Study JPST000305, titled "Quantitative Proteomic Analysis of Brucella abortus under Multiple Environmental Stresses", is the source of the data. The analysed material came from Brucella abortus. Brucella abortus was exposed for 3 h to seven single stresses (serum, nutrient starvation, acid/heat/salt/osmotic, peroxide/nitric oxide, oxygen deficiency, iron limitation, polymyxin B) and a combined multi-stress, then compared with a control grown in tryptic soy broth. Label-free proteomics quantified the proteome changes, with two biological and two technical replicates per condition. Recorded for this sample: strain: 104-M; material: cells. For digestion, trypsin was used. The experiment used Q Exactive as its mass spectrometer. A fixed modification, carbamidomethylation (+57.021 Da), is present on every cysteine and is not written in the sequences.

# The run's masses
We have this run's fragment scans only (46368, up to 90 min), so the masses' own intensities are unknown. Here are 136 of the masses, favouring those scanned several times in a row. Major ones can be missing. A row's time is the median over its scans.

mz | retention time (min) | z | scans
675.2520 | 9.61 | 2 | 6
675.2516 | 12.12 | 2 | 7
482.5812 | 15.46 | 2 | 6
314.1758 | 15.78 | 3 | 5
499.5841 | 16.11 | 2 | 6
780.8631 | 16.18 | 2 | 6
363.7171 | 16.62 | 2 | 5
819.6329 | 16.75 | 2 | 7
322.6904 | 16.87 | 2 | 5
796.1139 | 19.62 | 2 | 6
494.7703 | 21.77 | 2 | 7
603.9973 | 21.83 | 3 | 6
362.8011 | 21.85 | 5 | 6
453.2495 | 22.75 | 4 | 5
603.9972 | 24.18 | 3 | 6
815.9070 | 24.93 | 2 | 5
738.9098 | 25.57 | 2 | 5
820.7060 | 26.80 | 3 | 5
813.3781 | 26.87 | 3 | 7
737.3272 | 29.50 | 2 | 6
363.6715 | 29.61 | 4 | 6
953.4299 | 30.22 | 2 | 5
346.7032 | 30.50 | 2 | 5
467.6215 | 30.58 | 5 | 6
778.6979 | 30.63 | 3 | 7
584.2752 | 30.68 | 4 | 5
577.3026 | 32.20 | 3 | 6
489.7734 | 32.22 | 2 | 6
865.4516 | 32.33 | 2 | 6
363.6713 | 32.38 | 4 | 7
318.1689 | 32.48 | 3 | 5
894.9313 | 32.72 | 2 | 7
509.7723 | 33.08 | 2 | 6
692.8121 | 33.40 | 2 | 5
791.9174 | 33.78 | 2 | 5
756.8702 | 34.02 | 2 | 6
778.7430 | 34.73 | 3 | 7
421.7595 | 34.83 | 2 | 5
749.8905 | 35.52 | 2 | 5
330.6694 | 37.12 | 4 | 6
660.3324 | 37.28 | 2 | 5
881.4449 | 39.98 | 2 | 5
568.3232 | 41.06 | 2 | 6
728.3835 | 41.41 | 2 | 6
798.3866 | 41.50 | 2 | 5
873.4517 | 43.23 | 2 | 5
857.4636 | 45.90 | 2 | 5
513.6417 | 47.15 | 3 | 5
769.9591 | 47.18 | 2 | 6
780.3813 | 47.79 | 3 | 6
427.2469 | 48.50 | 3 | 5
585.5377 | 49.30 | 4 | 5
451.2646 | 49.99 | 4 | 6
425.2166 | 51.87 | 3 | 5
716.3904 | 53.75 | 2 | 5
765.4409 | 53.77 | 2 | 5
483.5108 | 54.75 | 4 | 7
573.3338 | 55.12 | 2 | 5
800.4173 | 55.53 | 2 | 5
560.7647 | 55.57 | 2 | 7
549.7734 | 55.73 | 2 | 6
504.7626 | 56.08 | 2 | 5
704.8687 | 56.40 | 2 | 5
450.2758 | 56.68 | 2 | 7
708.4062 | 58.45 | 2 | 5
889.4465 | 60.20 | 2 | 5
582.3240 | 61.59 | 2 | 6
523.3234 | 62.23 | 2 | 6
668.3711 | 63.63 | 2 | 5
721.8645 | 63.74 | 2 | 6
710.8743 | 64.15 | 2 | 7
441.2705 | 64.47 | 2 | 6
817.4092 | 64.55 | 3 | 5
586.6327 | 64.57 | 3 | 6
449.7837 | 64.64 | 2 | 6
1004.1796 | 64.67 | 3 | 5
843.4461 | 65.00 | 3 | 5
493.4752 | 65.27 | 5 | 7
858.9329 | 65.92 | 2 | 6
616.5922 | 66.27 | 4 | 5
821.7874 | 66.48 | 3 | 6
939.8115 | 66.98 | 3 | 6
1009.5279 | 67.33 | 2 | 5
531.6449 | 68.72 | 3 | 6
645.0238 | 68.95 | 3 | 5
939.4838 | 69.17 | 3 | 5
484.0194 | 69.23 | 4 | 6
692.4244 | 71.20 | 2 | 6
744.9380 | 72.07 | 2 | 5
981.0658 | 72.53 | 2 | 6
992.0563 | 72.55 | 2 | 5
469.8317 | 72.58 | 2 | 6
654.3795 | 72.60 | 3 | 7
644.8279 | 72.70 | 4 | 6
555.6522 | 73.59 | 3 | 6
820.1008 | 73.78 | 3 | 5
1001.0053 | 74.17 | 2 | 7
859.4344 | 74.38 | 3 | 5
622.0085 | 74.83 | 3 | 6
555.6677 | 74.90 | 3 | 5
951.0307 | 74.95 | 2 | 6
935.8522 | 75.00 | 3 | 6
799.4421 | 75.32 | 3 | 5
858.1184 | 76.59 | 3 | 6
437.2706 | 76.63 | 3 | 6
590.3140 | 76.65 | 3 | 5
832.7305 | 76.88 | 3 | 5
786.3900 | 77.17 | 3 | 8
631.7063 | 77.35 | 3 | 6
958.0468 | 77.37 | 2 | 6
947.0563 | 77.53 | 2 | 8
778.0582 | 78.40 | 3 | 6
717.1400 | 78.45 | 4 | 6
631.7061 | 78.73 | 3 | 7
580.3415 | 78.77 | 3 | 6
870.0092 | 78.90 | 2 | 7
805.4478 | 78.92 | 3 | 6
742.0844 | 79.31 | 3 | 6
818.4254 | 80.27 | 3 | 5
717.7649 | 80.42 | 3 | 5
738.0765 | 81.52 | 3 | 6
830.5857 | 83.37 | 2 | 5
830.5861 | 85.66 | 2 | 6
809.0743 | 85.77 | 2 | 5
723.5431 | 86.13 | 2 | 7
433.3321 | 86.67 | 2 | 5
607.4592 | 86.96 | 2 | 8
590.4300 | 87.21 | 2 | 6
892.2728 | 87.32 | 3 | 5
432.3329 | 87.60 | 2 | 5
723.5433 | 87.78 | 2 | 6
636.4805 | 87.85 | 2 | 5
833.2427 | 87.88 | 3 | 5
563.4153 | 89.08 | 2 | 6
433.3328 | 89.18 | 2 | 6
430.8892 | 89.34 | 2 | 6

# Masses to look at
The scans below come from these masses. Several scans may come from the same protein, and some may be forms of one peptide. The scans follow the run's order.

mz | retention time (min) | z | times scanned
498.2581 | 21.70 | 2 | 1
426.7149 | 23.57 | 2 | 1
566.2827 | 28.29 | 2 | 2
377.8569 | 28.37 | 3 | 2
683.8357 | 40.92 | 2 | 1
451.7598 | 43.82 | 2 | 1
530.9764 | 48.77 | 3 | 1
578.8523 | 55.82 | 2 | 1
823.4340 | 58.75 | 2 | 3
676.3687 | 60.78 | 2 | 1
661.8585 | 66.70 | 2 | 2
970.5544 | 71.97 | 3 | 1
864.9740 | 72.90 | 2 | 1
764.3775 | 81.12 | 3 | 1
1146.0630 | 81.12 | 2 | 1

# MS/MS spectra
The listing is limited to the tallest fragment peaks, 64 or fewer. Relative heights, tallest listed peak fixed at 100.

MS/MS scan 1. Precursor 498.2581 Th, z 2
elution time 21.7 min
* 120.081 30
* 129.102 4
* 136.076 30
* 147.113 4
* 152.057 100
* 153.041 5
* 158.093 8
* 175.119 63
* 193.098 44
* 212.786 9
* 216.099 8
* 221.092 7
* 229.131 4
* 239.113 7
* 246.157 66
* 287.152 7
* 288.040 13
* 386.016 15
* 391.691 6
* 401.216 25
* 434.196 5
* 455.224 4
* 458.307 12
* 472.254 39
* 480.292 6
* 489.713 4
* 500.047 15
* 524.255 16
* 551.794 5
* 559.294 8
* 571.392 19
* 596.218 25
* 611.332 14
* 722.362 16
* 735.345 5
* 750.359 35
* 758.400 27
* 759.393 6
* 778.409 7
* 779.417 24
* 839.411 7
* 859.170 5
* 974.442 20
Annotation:
y1 175.119
y2 246.157
y4 472.254
b2 221.092
b6 750.359
y1-NH3 158.093
y2-NH3 229.131
y4-NH3 455.224
y5-NH3 611.332
y6-NH3 758.400
a2 193.098
a6 722.362
imm F 120.081
imm Y 136.076
Putative IDs: {"GYFRPEAR": "almost certain"}

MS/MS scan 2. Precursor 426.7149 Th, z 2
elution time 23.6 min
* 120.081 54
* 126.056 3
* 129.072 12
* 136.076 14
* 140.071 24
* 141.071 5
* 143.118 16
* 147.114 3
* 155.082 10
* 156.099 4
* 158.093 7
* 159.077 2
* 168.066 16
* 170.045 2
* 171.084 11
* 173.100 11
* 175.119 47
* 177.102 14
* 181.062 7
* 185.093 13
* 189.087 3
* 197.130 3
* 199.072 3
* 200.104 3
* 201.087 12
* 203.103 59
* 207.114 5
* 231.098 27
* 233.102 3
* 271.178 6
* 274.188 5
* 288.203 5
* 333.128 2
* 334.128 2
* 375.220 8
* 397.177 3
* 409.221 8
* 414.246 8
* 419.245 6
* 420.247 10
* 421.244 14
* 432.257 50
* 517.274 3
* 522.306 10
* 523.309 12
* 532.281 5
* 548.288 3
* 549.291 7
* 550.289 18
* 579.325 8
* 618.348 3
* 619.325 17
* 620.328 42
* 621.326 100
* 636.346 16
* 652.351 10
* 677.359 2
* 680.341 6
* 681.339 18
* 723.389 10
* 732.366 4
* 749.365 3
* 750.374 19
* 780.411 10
Annotation:
y1 175.119
y2 274.188
y4 432.257
y5 579.325
y6 636.346
y1-NH3 158.093
y4-H2O 414.246
y6-NH3 619.325
b2-H2O 199.072
a2 189.087
imm F 120.081
Putative IDs: {"ESGFGTVR": "almost certain"}

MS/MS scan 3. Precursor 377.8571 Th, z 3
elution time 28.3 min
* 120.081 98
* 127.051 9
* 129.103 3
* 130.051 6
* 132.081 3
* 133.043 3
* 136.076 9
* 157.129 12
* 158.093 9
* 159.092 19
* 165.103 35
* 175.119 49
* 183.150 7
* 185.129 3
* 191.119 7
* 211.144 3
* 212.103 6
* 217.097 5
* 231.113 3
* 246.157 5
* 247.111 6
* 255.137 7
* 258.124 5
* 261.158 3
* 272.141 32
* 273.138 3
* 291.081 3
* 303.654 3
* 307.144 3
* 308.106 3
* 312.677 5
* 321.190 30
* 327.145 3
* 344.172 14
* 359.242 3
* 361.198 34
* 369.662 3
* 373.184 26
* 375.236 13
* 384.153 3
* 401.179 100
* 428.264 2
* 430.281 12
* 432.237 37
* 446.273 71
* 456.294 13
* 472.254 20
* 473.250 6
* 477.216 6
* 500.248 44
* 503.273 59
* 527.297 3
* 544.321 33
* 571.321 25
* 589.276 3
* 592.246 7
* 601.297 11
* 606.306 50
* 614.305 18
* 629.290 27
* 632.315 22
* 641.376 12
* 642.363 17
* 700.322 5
Annotation:
y1 175.119
y2 361.198
y3 432.237
y4 503.273
y5 632.315
b3 401.179
b4 500.248
b5 629.290
b6 700.322
y1-NH3 158.093
y2-NH3 344.172
y5-H2O 614.305
b3-NH3 384.153
a3 373.184
a4 472.254
a5 601.297
internal AW 258.124
imm W 159.092
Putative IDs: {"RDEVEAAWR": "almost certain"}

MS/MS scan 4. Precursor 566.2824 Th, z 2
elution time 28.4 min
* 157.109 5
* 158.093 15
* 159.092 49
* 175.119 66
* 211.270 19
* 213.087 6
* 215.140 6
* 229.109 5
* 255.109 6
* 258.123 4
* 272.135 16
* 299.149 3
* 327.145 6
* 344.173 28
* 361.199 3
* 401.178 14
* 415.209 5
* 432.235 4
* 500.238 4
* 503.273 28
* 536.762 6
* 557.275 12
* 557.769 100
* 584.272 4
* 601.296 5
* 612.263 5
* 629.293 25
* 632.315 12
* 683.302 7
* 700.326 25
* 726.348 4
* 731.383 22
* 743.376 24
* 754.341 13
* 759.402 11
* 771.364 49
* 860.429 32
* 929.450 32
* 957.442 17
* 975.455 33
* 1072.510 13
The same neutral mass as scan 3, at another charge and at about the same time. Shared peaks include scan 3's b3, b5, b6, y1, y2, y3, y4 and y5.
Annotation:
y1 175.119
y2 361.199
y3 432.235
y4 503.273
y5 632.315
y6 731.383
y7 860.429
y8 975.455
b2 272.135
b3 401.178
b5 629.293
b6 700.326
b7 771.364
b8 957.442
y1-H2O 157.109
y1-NH3 158.093
y2-NH3 344.173
y3-NH3 415.209
b2-NH3 255.109
b5-NH3 612.263
b6-NH3 683.302
b7-NH3 754.341
a5 601.296
a8 929.450
parent-H2O(2+) 557.275
parent-NH3(2+) 557.769
internal AW 258.123
imm W 159.092
Putative IDs: {"RDEVEAAWR": "almost certain"}

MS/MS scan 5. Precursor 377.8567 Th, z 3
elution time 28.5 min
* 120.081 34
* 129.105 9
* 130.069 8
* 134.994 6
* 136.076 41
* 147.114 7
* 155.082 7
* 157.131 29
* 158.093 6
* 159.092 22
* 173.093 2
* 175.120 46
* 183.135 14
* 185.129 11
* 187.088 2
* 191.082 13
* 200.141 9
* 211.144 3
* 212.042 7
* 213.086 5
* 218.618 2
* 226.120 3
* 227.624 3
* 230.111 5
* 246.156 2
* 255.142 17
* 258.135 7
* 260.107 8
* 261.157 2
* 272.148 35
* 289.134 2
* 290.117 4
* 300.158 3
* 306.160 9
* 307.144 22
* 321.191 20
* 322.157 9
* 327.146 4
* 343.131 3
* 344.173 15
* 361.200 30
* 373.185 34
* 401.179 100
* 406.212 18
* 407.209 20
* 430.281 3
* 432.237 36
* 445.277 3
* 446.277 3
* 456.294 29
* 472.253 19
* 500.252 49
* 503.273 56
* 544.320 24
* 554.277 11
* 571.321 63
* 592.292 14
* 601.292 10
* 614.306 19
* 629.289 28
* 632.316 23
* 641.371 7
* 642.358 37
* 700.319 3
Same precursor as scan 3 and at about the same time. Shared peaks include that scan's b3, b4, b5, y1, y2, y3, y4 and y5.
Annotation:
y1 175.120
y2 361.200
y3 432.237
y4 503.273
y5 632.316
b3 401.179
b4 500.252
b5 629.289
y1-NH3 158.093
y2-NH3 344.173
y5-H2O 614.306
a3 373.185
a4 472.253
a5 601.292
internal VEA 300.158
imm W 159.092
Putative IDs: {"RDEVEAAWR": "almost certain"}

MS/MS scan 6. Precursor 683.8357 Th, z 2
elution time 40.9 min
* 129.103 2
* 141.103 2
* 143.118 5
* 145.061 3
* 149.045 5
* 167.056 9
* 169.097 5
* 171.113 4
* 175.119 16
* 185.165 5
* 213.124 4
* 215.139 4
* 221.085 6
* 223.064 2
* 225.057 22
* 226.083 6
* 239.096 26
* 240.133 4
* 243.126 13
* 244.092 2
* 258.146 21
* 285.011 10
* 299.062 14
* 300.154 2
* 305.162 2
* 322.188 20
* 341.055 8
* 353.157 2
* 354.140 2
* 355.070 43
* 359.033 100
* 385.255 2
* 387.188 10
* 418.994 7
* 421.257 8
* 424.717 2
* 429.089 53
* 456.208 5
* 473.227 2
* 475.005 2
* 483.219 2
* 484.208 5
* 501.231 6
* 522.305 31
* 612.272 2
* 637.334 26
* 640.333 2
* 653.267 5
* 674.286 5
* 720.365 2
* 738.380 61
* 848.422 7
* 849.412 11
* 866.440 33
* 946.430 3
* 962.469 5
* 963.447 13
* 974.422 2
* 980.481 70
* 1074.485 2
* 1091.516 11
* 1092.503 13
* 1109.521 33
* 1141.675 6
Annotation:
y1 175.119
y2 322.188
y3 421.257
y4 522.305
y5 637.334
y6 738.380
y7 866.440
y8 980.481
y9 1109.521
b2 145.061
b3 258.146
b4 387.188
b5 501.231
y2-NH3 305.162
y6-H2O 720.365
y7-H2O 848.422
y7-NH3 849.412
y7-H2O(2+) 424.717
y8-H2O 962.469
y8-NH3 963.447
y9-H2O 1091.516
y9-NH3 1092.503
b3-H2O 240.133
b5-H2O 483.219
b5-NH3 484.208
internal GL-CO 143.118
internal GL 171.113
internal EN-H2O 226.083
internal EN 244.092
internal GLE 300.154
Putative IDs: {"SGLENQTDTVFR": "almost certain"}

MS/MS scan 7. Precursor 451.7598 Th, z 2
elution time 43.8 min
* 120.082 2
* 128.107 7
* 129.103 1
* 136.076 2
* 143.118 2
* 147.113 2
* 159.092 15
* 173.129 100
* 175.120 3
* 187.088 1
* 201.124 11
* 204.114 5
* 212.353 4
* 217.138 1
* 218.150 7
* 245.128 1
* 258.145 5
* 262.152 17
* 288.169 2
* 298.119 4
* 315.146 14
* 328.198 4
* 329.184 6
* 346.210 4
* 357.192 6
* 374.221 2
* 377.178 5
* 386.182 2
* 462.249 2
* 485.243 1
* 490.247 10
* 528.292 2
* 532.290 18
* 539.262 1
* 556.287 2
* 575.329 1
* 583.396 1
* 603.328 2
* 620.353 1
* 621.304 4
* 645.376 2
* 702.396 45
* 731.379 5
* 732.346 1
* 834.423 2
Annotation:
y1 147.113
y2 218.150
y3 346.210
y4 532.290
y5 645.376
y6 702.396
b2 201.124
b3 258.145
y1-H2O 129.103
y3-H2O 328.198
y3-NH3 329.184
a2 173.129
internal WQ 315.146
internal GIW 357.192
internal WQA 386.182
imm W 159.092
Putative IDs: {"SIGIWQAK": "almost certain"}
Looks chimeric with: FRGELQMLDSR (3+), giving y1 175.120, y2 262.152, y3 377.178, b4 490.247, b5 603.328, y5 621.304

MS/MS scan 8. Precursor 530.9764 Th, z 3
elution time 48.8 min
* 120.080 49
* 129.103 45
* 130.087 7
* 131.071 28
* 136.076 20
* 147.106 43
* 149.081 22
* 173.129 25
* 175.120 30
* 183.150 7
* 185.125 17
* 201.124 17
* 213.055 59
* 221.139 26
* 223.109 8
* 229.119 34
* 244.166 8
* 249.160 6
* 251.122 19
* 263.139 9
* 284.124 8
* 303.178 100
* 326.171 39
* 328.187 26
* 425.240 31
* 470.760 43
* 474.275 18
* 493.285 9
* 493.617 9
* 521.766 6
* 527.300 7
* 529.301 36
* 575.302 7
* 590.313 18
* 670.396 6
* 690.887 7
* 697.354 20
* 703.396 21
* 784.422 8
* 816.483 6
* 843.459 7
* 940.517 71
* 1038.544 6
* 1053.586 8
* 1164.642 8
Annotation:
y2 244.166
y5 529.301
y8 843.459
y9 940.517
y9(2+) 470.760
y10 1053.586
y10(2+) 527.300
y13(2+) 690.887
b3 326.171
y1-H2O 129.103
y1-NH3 130.087
y3-NH3 328.187
a2 183.150
internal PGE 284.124
internal PDLV 425.240
Putative IDs: {"LPDLVIPGEKPSTPK": "almost certain"}

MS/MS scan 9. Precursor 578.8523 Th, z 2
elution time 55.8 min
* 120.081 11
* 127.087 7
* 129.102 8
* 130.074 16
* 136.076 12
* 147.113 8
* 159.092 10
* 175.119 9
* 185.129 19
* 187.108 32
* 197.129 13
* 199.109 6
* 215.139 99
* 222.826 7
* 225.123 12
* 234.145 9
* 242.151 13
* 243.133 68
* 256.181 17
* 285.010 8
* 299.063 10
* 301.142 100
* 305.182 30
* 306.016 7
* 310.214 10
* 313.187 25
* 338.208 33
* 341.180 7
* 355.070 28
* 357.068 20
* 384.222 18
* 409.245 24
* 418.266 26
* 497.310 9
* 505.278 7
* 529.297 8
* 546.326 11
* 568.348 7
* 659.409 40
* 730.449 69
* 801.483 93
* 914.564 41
Annotation:
y1 147.113
y2 234.145
y3 305.182
y4 418.266
y5 546.326
y6 659.409
y7 730.449
y8 801.483
y9 914.564
b2 243.133
y1-H2O 129.102
y5-NH3 529.297
b2-H2O 225.123
b3-H2O 338.208
b4-H2O 409.245
a2 215.139
internal IA 185.129
internal LQ 242.151
internal ALQ 313.187
internal AALQ 384.222
Putative IDs: {"ELIAALQIASK": "almost certain"}

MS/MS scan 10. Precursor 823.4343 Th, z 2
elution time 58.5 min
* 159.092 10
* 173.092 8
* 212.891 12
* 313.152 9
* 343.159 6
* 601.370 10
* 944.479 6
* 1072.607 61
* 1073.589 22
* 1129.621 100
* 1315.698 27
Annotation:
y5 601.370
y10 1072.607
y11 1129.621
y12 1315.698
b2 173.092
b4-H2O 313.152
imm W 159.092
Putative IDs: {"TAGTWGPSSSIALIER": "highly likely"}

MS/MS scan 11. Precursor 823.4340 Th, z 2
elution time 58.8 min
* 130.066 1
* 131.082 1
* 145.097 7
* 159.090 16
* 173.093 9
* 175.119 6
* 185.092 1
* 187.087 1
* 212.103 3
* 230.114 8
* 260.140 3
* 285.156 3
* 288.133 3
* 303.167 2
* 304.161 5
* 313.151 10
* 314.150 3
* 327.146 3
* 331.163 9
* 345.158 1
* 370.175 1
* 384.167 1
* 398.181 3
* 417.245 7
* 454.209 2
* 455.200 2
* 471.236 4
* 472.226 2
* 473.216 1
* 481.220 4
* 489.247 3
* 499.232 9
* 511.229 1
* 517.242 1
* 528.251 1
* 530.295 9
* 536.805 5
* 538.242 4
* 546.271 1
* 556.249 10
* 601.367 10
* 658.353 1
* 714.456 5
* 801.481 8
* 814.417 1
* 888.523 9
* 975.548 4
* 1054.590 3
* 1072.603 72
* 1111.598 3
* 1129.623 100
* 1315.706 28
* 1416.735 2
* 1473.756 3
Same precursor as scan 10 and at about the same time. Shared peaks include that scan's b2, y5, y10, y11 and y12.
Annotation:
y1 175.119
y2 304.161
y3 417.245
y5 601.367
y6 714.456
y7 801.481
y8 888.523
y9 975.548
y10 1072.603
y10(2+) 536.805
y11 1129.623
y12 1315.706
y12(2+) 658.353
y13 1416.735
y14 1473.756
b2 173.093
b3 230.114
b4 331.163
b5 517.242
y10-H2O 1054.590
y11-H2O 1111.598
b3-H2O 212.103
b4-H2O 313.151
b5-H2O 499.232
b6-H2O 556.249
a2 145.097
a4 303.167
a5 489.247
parent-H2O(2+) 814.417
internal PS 185.092
internal TW-CO 260.140
internal TW 288.133
internal GTW-H2O 327.146
internal GTW 345.158
imm W 159.090
Putative IDs: {"TAGTWGPSSSIALIER": "almost certain"}

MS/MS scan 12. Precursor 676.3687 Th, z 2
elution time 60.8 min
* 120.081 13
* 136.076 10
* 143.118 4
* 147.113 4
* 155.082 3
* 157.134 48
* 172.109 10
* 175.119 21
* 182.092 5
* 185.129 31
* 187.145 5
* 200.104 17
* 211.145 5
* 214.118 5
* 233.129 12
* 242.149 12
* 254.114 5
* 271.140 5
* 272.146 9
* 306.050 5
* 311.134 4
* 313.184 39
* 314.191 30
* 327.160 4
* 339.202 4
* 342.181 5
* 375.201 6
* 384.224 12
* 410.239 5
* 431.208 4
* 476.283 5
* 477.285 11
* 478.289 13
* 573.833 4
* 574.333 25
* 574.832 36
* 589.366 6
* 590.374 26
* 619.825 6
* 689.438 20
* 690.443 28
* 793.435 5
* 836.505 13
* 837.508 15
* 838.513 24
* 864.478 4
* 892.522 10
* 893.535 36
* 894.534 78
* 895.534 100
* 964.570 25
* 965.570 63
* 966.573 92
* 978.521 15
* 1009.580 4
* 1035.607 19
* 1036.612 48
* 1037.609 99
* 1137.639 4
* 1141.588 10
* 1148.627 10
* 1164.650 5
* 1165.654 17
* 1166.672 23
Annotation:
y1 147.113
y7 793.435
y8 864.478
y9 978.521
y10 1141.588
y11(2+) 619.825
b2 211.145
imm F 120.081
imm Y 136.076
Putative IDs: {"IPYNAFEVLGTK": "highly likely"}

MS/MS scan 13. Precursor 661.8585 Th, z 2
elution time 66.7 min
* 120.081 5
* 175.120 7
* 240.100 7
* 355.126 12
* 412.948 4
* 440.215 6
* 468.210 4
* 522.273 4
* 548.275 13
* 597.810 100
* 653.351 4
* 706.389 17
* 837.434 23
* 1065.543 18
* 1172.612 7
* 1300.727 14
Annotation: none made
Putative IDs: no reliable match

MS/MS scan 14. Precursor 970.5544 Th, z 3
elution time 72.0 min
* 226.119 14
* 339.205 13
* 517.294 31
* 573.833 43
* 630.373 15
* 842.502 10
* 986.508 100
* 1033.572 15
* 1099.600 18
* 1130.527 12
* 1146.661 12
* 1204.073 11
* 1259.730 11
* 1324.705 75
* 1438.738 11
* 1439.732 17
Annotation:
y9 986.508
y10 1099.600
y12 1324.705
y13 1438.738
b10 1033.572
b10(2+) 517.294
b11 1146.661
b11(2+) 573.833
b12 1259.730
b12(2+) 630.373
internal PQ 226.119
y13 iso1 1439.732
Putative IDs: {"QRPILAEGPAIILVNPQLPENIGMVAR": "highly likely"}

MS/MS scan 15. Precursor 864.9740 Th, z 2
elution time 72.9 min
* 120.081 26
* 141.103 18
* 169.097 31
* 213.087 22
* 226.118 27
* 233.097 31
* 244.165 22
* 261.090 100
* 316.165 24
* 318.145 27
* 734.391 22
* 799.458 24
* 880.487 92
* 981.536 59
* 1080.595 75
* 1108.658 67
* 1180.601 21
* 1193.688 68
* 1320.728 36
Annotation:
y7 880.487
y8 981.536
y9 1080.595
y10 1193.688
b3 318.145
internal PA-CO 141.103
internal PA 169.097
internal GPA 226.118
internal PAF 316.165
imm F 120.081
Putative IDs: {"YGPAFIVTPNFYVLK": "highly likely"}

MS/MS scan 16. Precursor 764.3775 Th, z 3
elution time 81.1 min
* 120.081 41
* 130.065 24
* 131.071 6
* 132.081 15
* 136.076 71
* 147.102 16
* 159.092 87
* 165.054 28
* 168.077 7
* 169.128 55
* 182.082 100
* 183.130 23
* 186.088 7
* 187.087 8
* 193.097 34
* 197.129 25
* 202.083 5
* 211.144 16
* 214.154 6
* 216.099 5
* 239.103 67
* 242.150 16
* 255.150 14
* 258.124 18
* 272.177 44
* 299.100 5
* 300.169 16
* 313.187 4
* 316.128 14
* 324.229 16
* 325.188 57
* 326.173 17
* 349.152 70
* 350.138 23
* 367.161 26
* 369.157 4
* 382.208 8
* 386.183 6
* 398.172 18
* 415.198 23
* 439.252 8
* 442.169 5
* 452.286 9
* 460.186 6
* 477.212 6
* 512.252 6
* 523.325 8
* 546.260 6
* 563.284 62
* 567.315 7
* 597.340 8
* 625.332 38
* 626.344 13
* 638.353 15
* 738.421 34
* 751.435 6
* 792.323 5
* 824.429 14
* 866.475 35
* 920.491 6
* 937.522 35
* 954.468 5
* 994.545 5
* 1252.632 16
Annotation:
y1 182.082
y2 239.103
y3 367.161
y5 563.284
b2 300.169
b3 415.198
b4 512.252
b5 625.332
b6 738.421
b7 866.475
b8 937.522
b10 1252.632
y3-H2O 349.152
y3-NH3 350.138
y5-NH3 546.260
b8-NH3 920.491
a2 272.177
a5 597.340
internal QG 186.088
internal PV 197.129
internal NS 202.083
internal PI 211.144
internal LQ-CO 214.154
internal SQ 216.099
internal LQ 242.150
internal AW 258.124
internal LQA 313.187
internal WE 316.128
internal PIL 324.229
internal QPV 325.188
internal IDP 326.173
internal PVQG 382.208
internal QAW 386.183
internal IDPI 439.252
internal PILQ 452.286
internal FNSQ 477.212
internal PILQA 523.325
imm F 120.081
imm Y 136.076
imm W 159.092
Putative IDs: {"WIDPILQAWEFNSQPVQGY": "almost certain"}

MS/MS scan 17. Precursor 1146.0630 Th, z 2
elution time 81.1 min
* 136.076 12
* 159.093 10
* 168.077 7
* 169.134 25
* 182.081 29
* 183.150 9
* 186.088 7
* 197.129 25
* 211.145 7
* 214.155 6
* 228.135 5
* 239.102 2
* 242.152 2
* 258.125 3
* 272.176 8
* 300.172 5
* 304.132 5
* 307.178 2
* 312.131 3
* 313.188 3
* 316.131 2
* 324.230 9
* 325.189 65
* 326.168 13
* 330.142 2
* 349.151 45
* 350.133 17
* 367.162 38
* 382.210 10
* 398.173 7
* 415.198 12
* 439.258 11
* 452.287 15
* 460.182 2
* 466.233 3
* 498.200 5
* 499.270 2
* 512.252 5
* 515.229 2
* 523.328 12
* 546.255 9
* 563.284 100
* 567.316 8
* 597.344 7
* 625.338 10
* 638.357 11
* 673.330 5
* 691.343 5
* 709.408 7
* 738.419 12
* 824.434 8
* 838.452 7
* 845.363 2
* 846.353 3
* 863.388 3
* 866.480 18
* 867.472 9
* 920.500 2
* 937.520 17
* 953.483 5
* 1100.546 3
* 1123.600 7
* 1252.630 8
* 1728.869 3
Same neutral mass as scan 16, in a different charge state and at about the same time. The peaks in common include scan 16's b6, b7, b8, b10, y1, y2, y3 and y5.
Annotation:
y1 182.081
y2 239.102
y3 367.162
y4 466.233
y5 563.284
y6 691.343
b2 300.172
b3 415.198
b4 512.252
b5 625.338
b6 738.419
b7 866.480
b8 937.520
b9 1123.600
b10 1252.630
y3-H2O 349.151
y3-NH3 350.133
y5-NH3 546.255
b8-NH3 920.500
a2 272.176
a5 597.344
internal PV-CO 169.134
internal PI-CO 183.150
internal QG 186.088
internal PV 197.129
internal PI 211.145
internal LQ-CO 214.155
internal VQ 228.135
internal LQ 242.152
internal AW 258.125
internal NSQ-H2O 312.131
internal LQA 313.188
internal WE 316.131
internal PIL 324.230
internal QPV 325.189
internal NSQ 330.142
internal PVQG 382.210
internal IDPI 439.258
internal PILQ 452.287
internal LQAW 499.270
internal QAWE 515.229
internal PILQA 523.328
internal PILQAW 709.408
imm Y 136.076
imm W 159.093
Putative IDs: {"WIDPILQAWEFNSQPVQGY": "almost certain"}

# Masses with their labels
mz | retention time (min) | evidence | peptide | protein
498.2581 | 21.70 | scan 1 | GYFRPEAR | trmJ
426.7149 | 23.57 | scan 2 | ESGFGTVR | Hypothetical transglycosylase (Q57FY3)
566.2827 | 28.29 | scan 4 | RDEVEAAWR | zwf
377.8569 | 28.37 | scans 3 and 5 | RDEVEAAWR | zwf
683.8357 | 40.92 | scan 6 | SGLENQTDTVFR | trmJ
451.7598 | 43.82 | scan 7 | SIGIWQAK | Hypothetical transglycosylase (Q57FY3)
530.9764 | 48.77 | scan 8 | LPDLVIPGEKPSTPK | Hypothetical transglycosylase (Q57FY3)
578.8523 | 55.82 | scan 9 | ELIAALQIASK | Hypothetical transglycosylase (Q57FY3)
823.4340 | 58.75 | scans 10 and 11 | TAGTWGPSSSIALIER | zwf
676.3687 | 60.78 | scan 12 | IPYNAFEVLGTK | Hypothetical transglycosylase (Q57FY3)
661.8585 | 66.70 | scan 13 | unknown | -
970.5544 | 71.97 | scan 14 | QRPILAEGPAIILVNPQLPENIGMVAR | trmJ
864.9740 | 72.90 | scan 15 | YGPAFIVTPNFYVLK | Hypothetical transglycosylase (Q57FY3)
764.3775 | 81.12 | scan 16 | WIDPILQAWEFNSQPVQGY | zwf
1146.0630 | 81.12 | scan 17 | WIDPILQAWEFNSQPVQGY | zwf

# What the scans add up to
- Scans 1, 6 and 14: 3 peptides of tRNA (cytidine/uridine-2'-O-)-methyltransferase TrmJ (trmJ, Q57CU5). These scans cover residues 7-33, 171-182 and 209-216 of its 276 residues.
- Scans 2, 7, 8, 9, 12 and 15: 6 peptides of Hypothetical transglycosylase (BruAb1_0031, Q57FY3). These scans cover residues 81-95, 153-172, 185-195, 319-333 and 402-409 of its 427 residues.
- Scans 3, 4, 5, 10, 11, 16 and 17: 3 peptides of Glucose-6-phosphate 1-dehydrogenase (zwf, Q578Q7). These scans cover residues 439-482 of its 491 residues.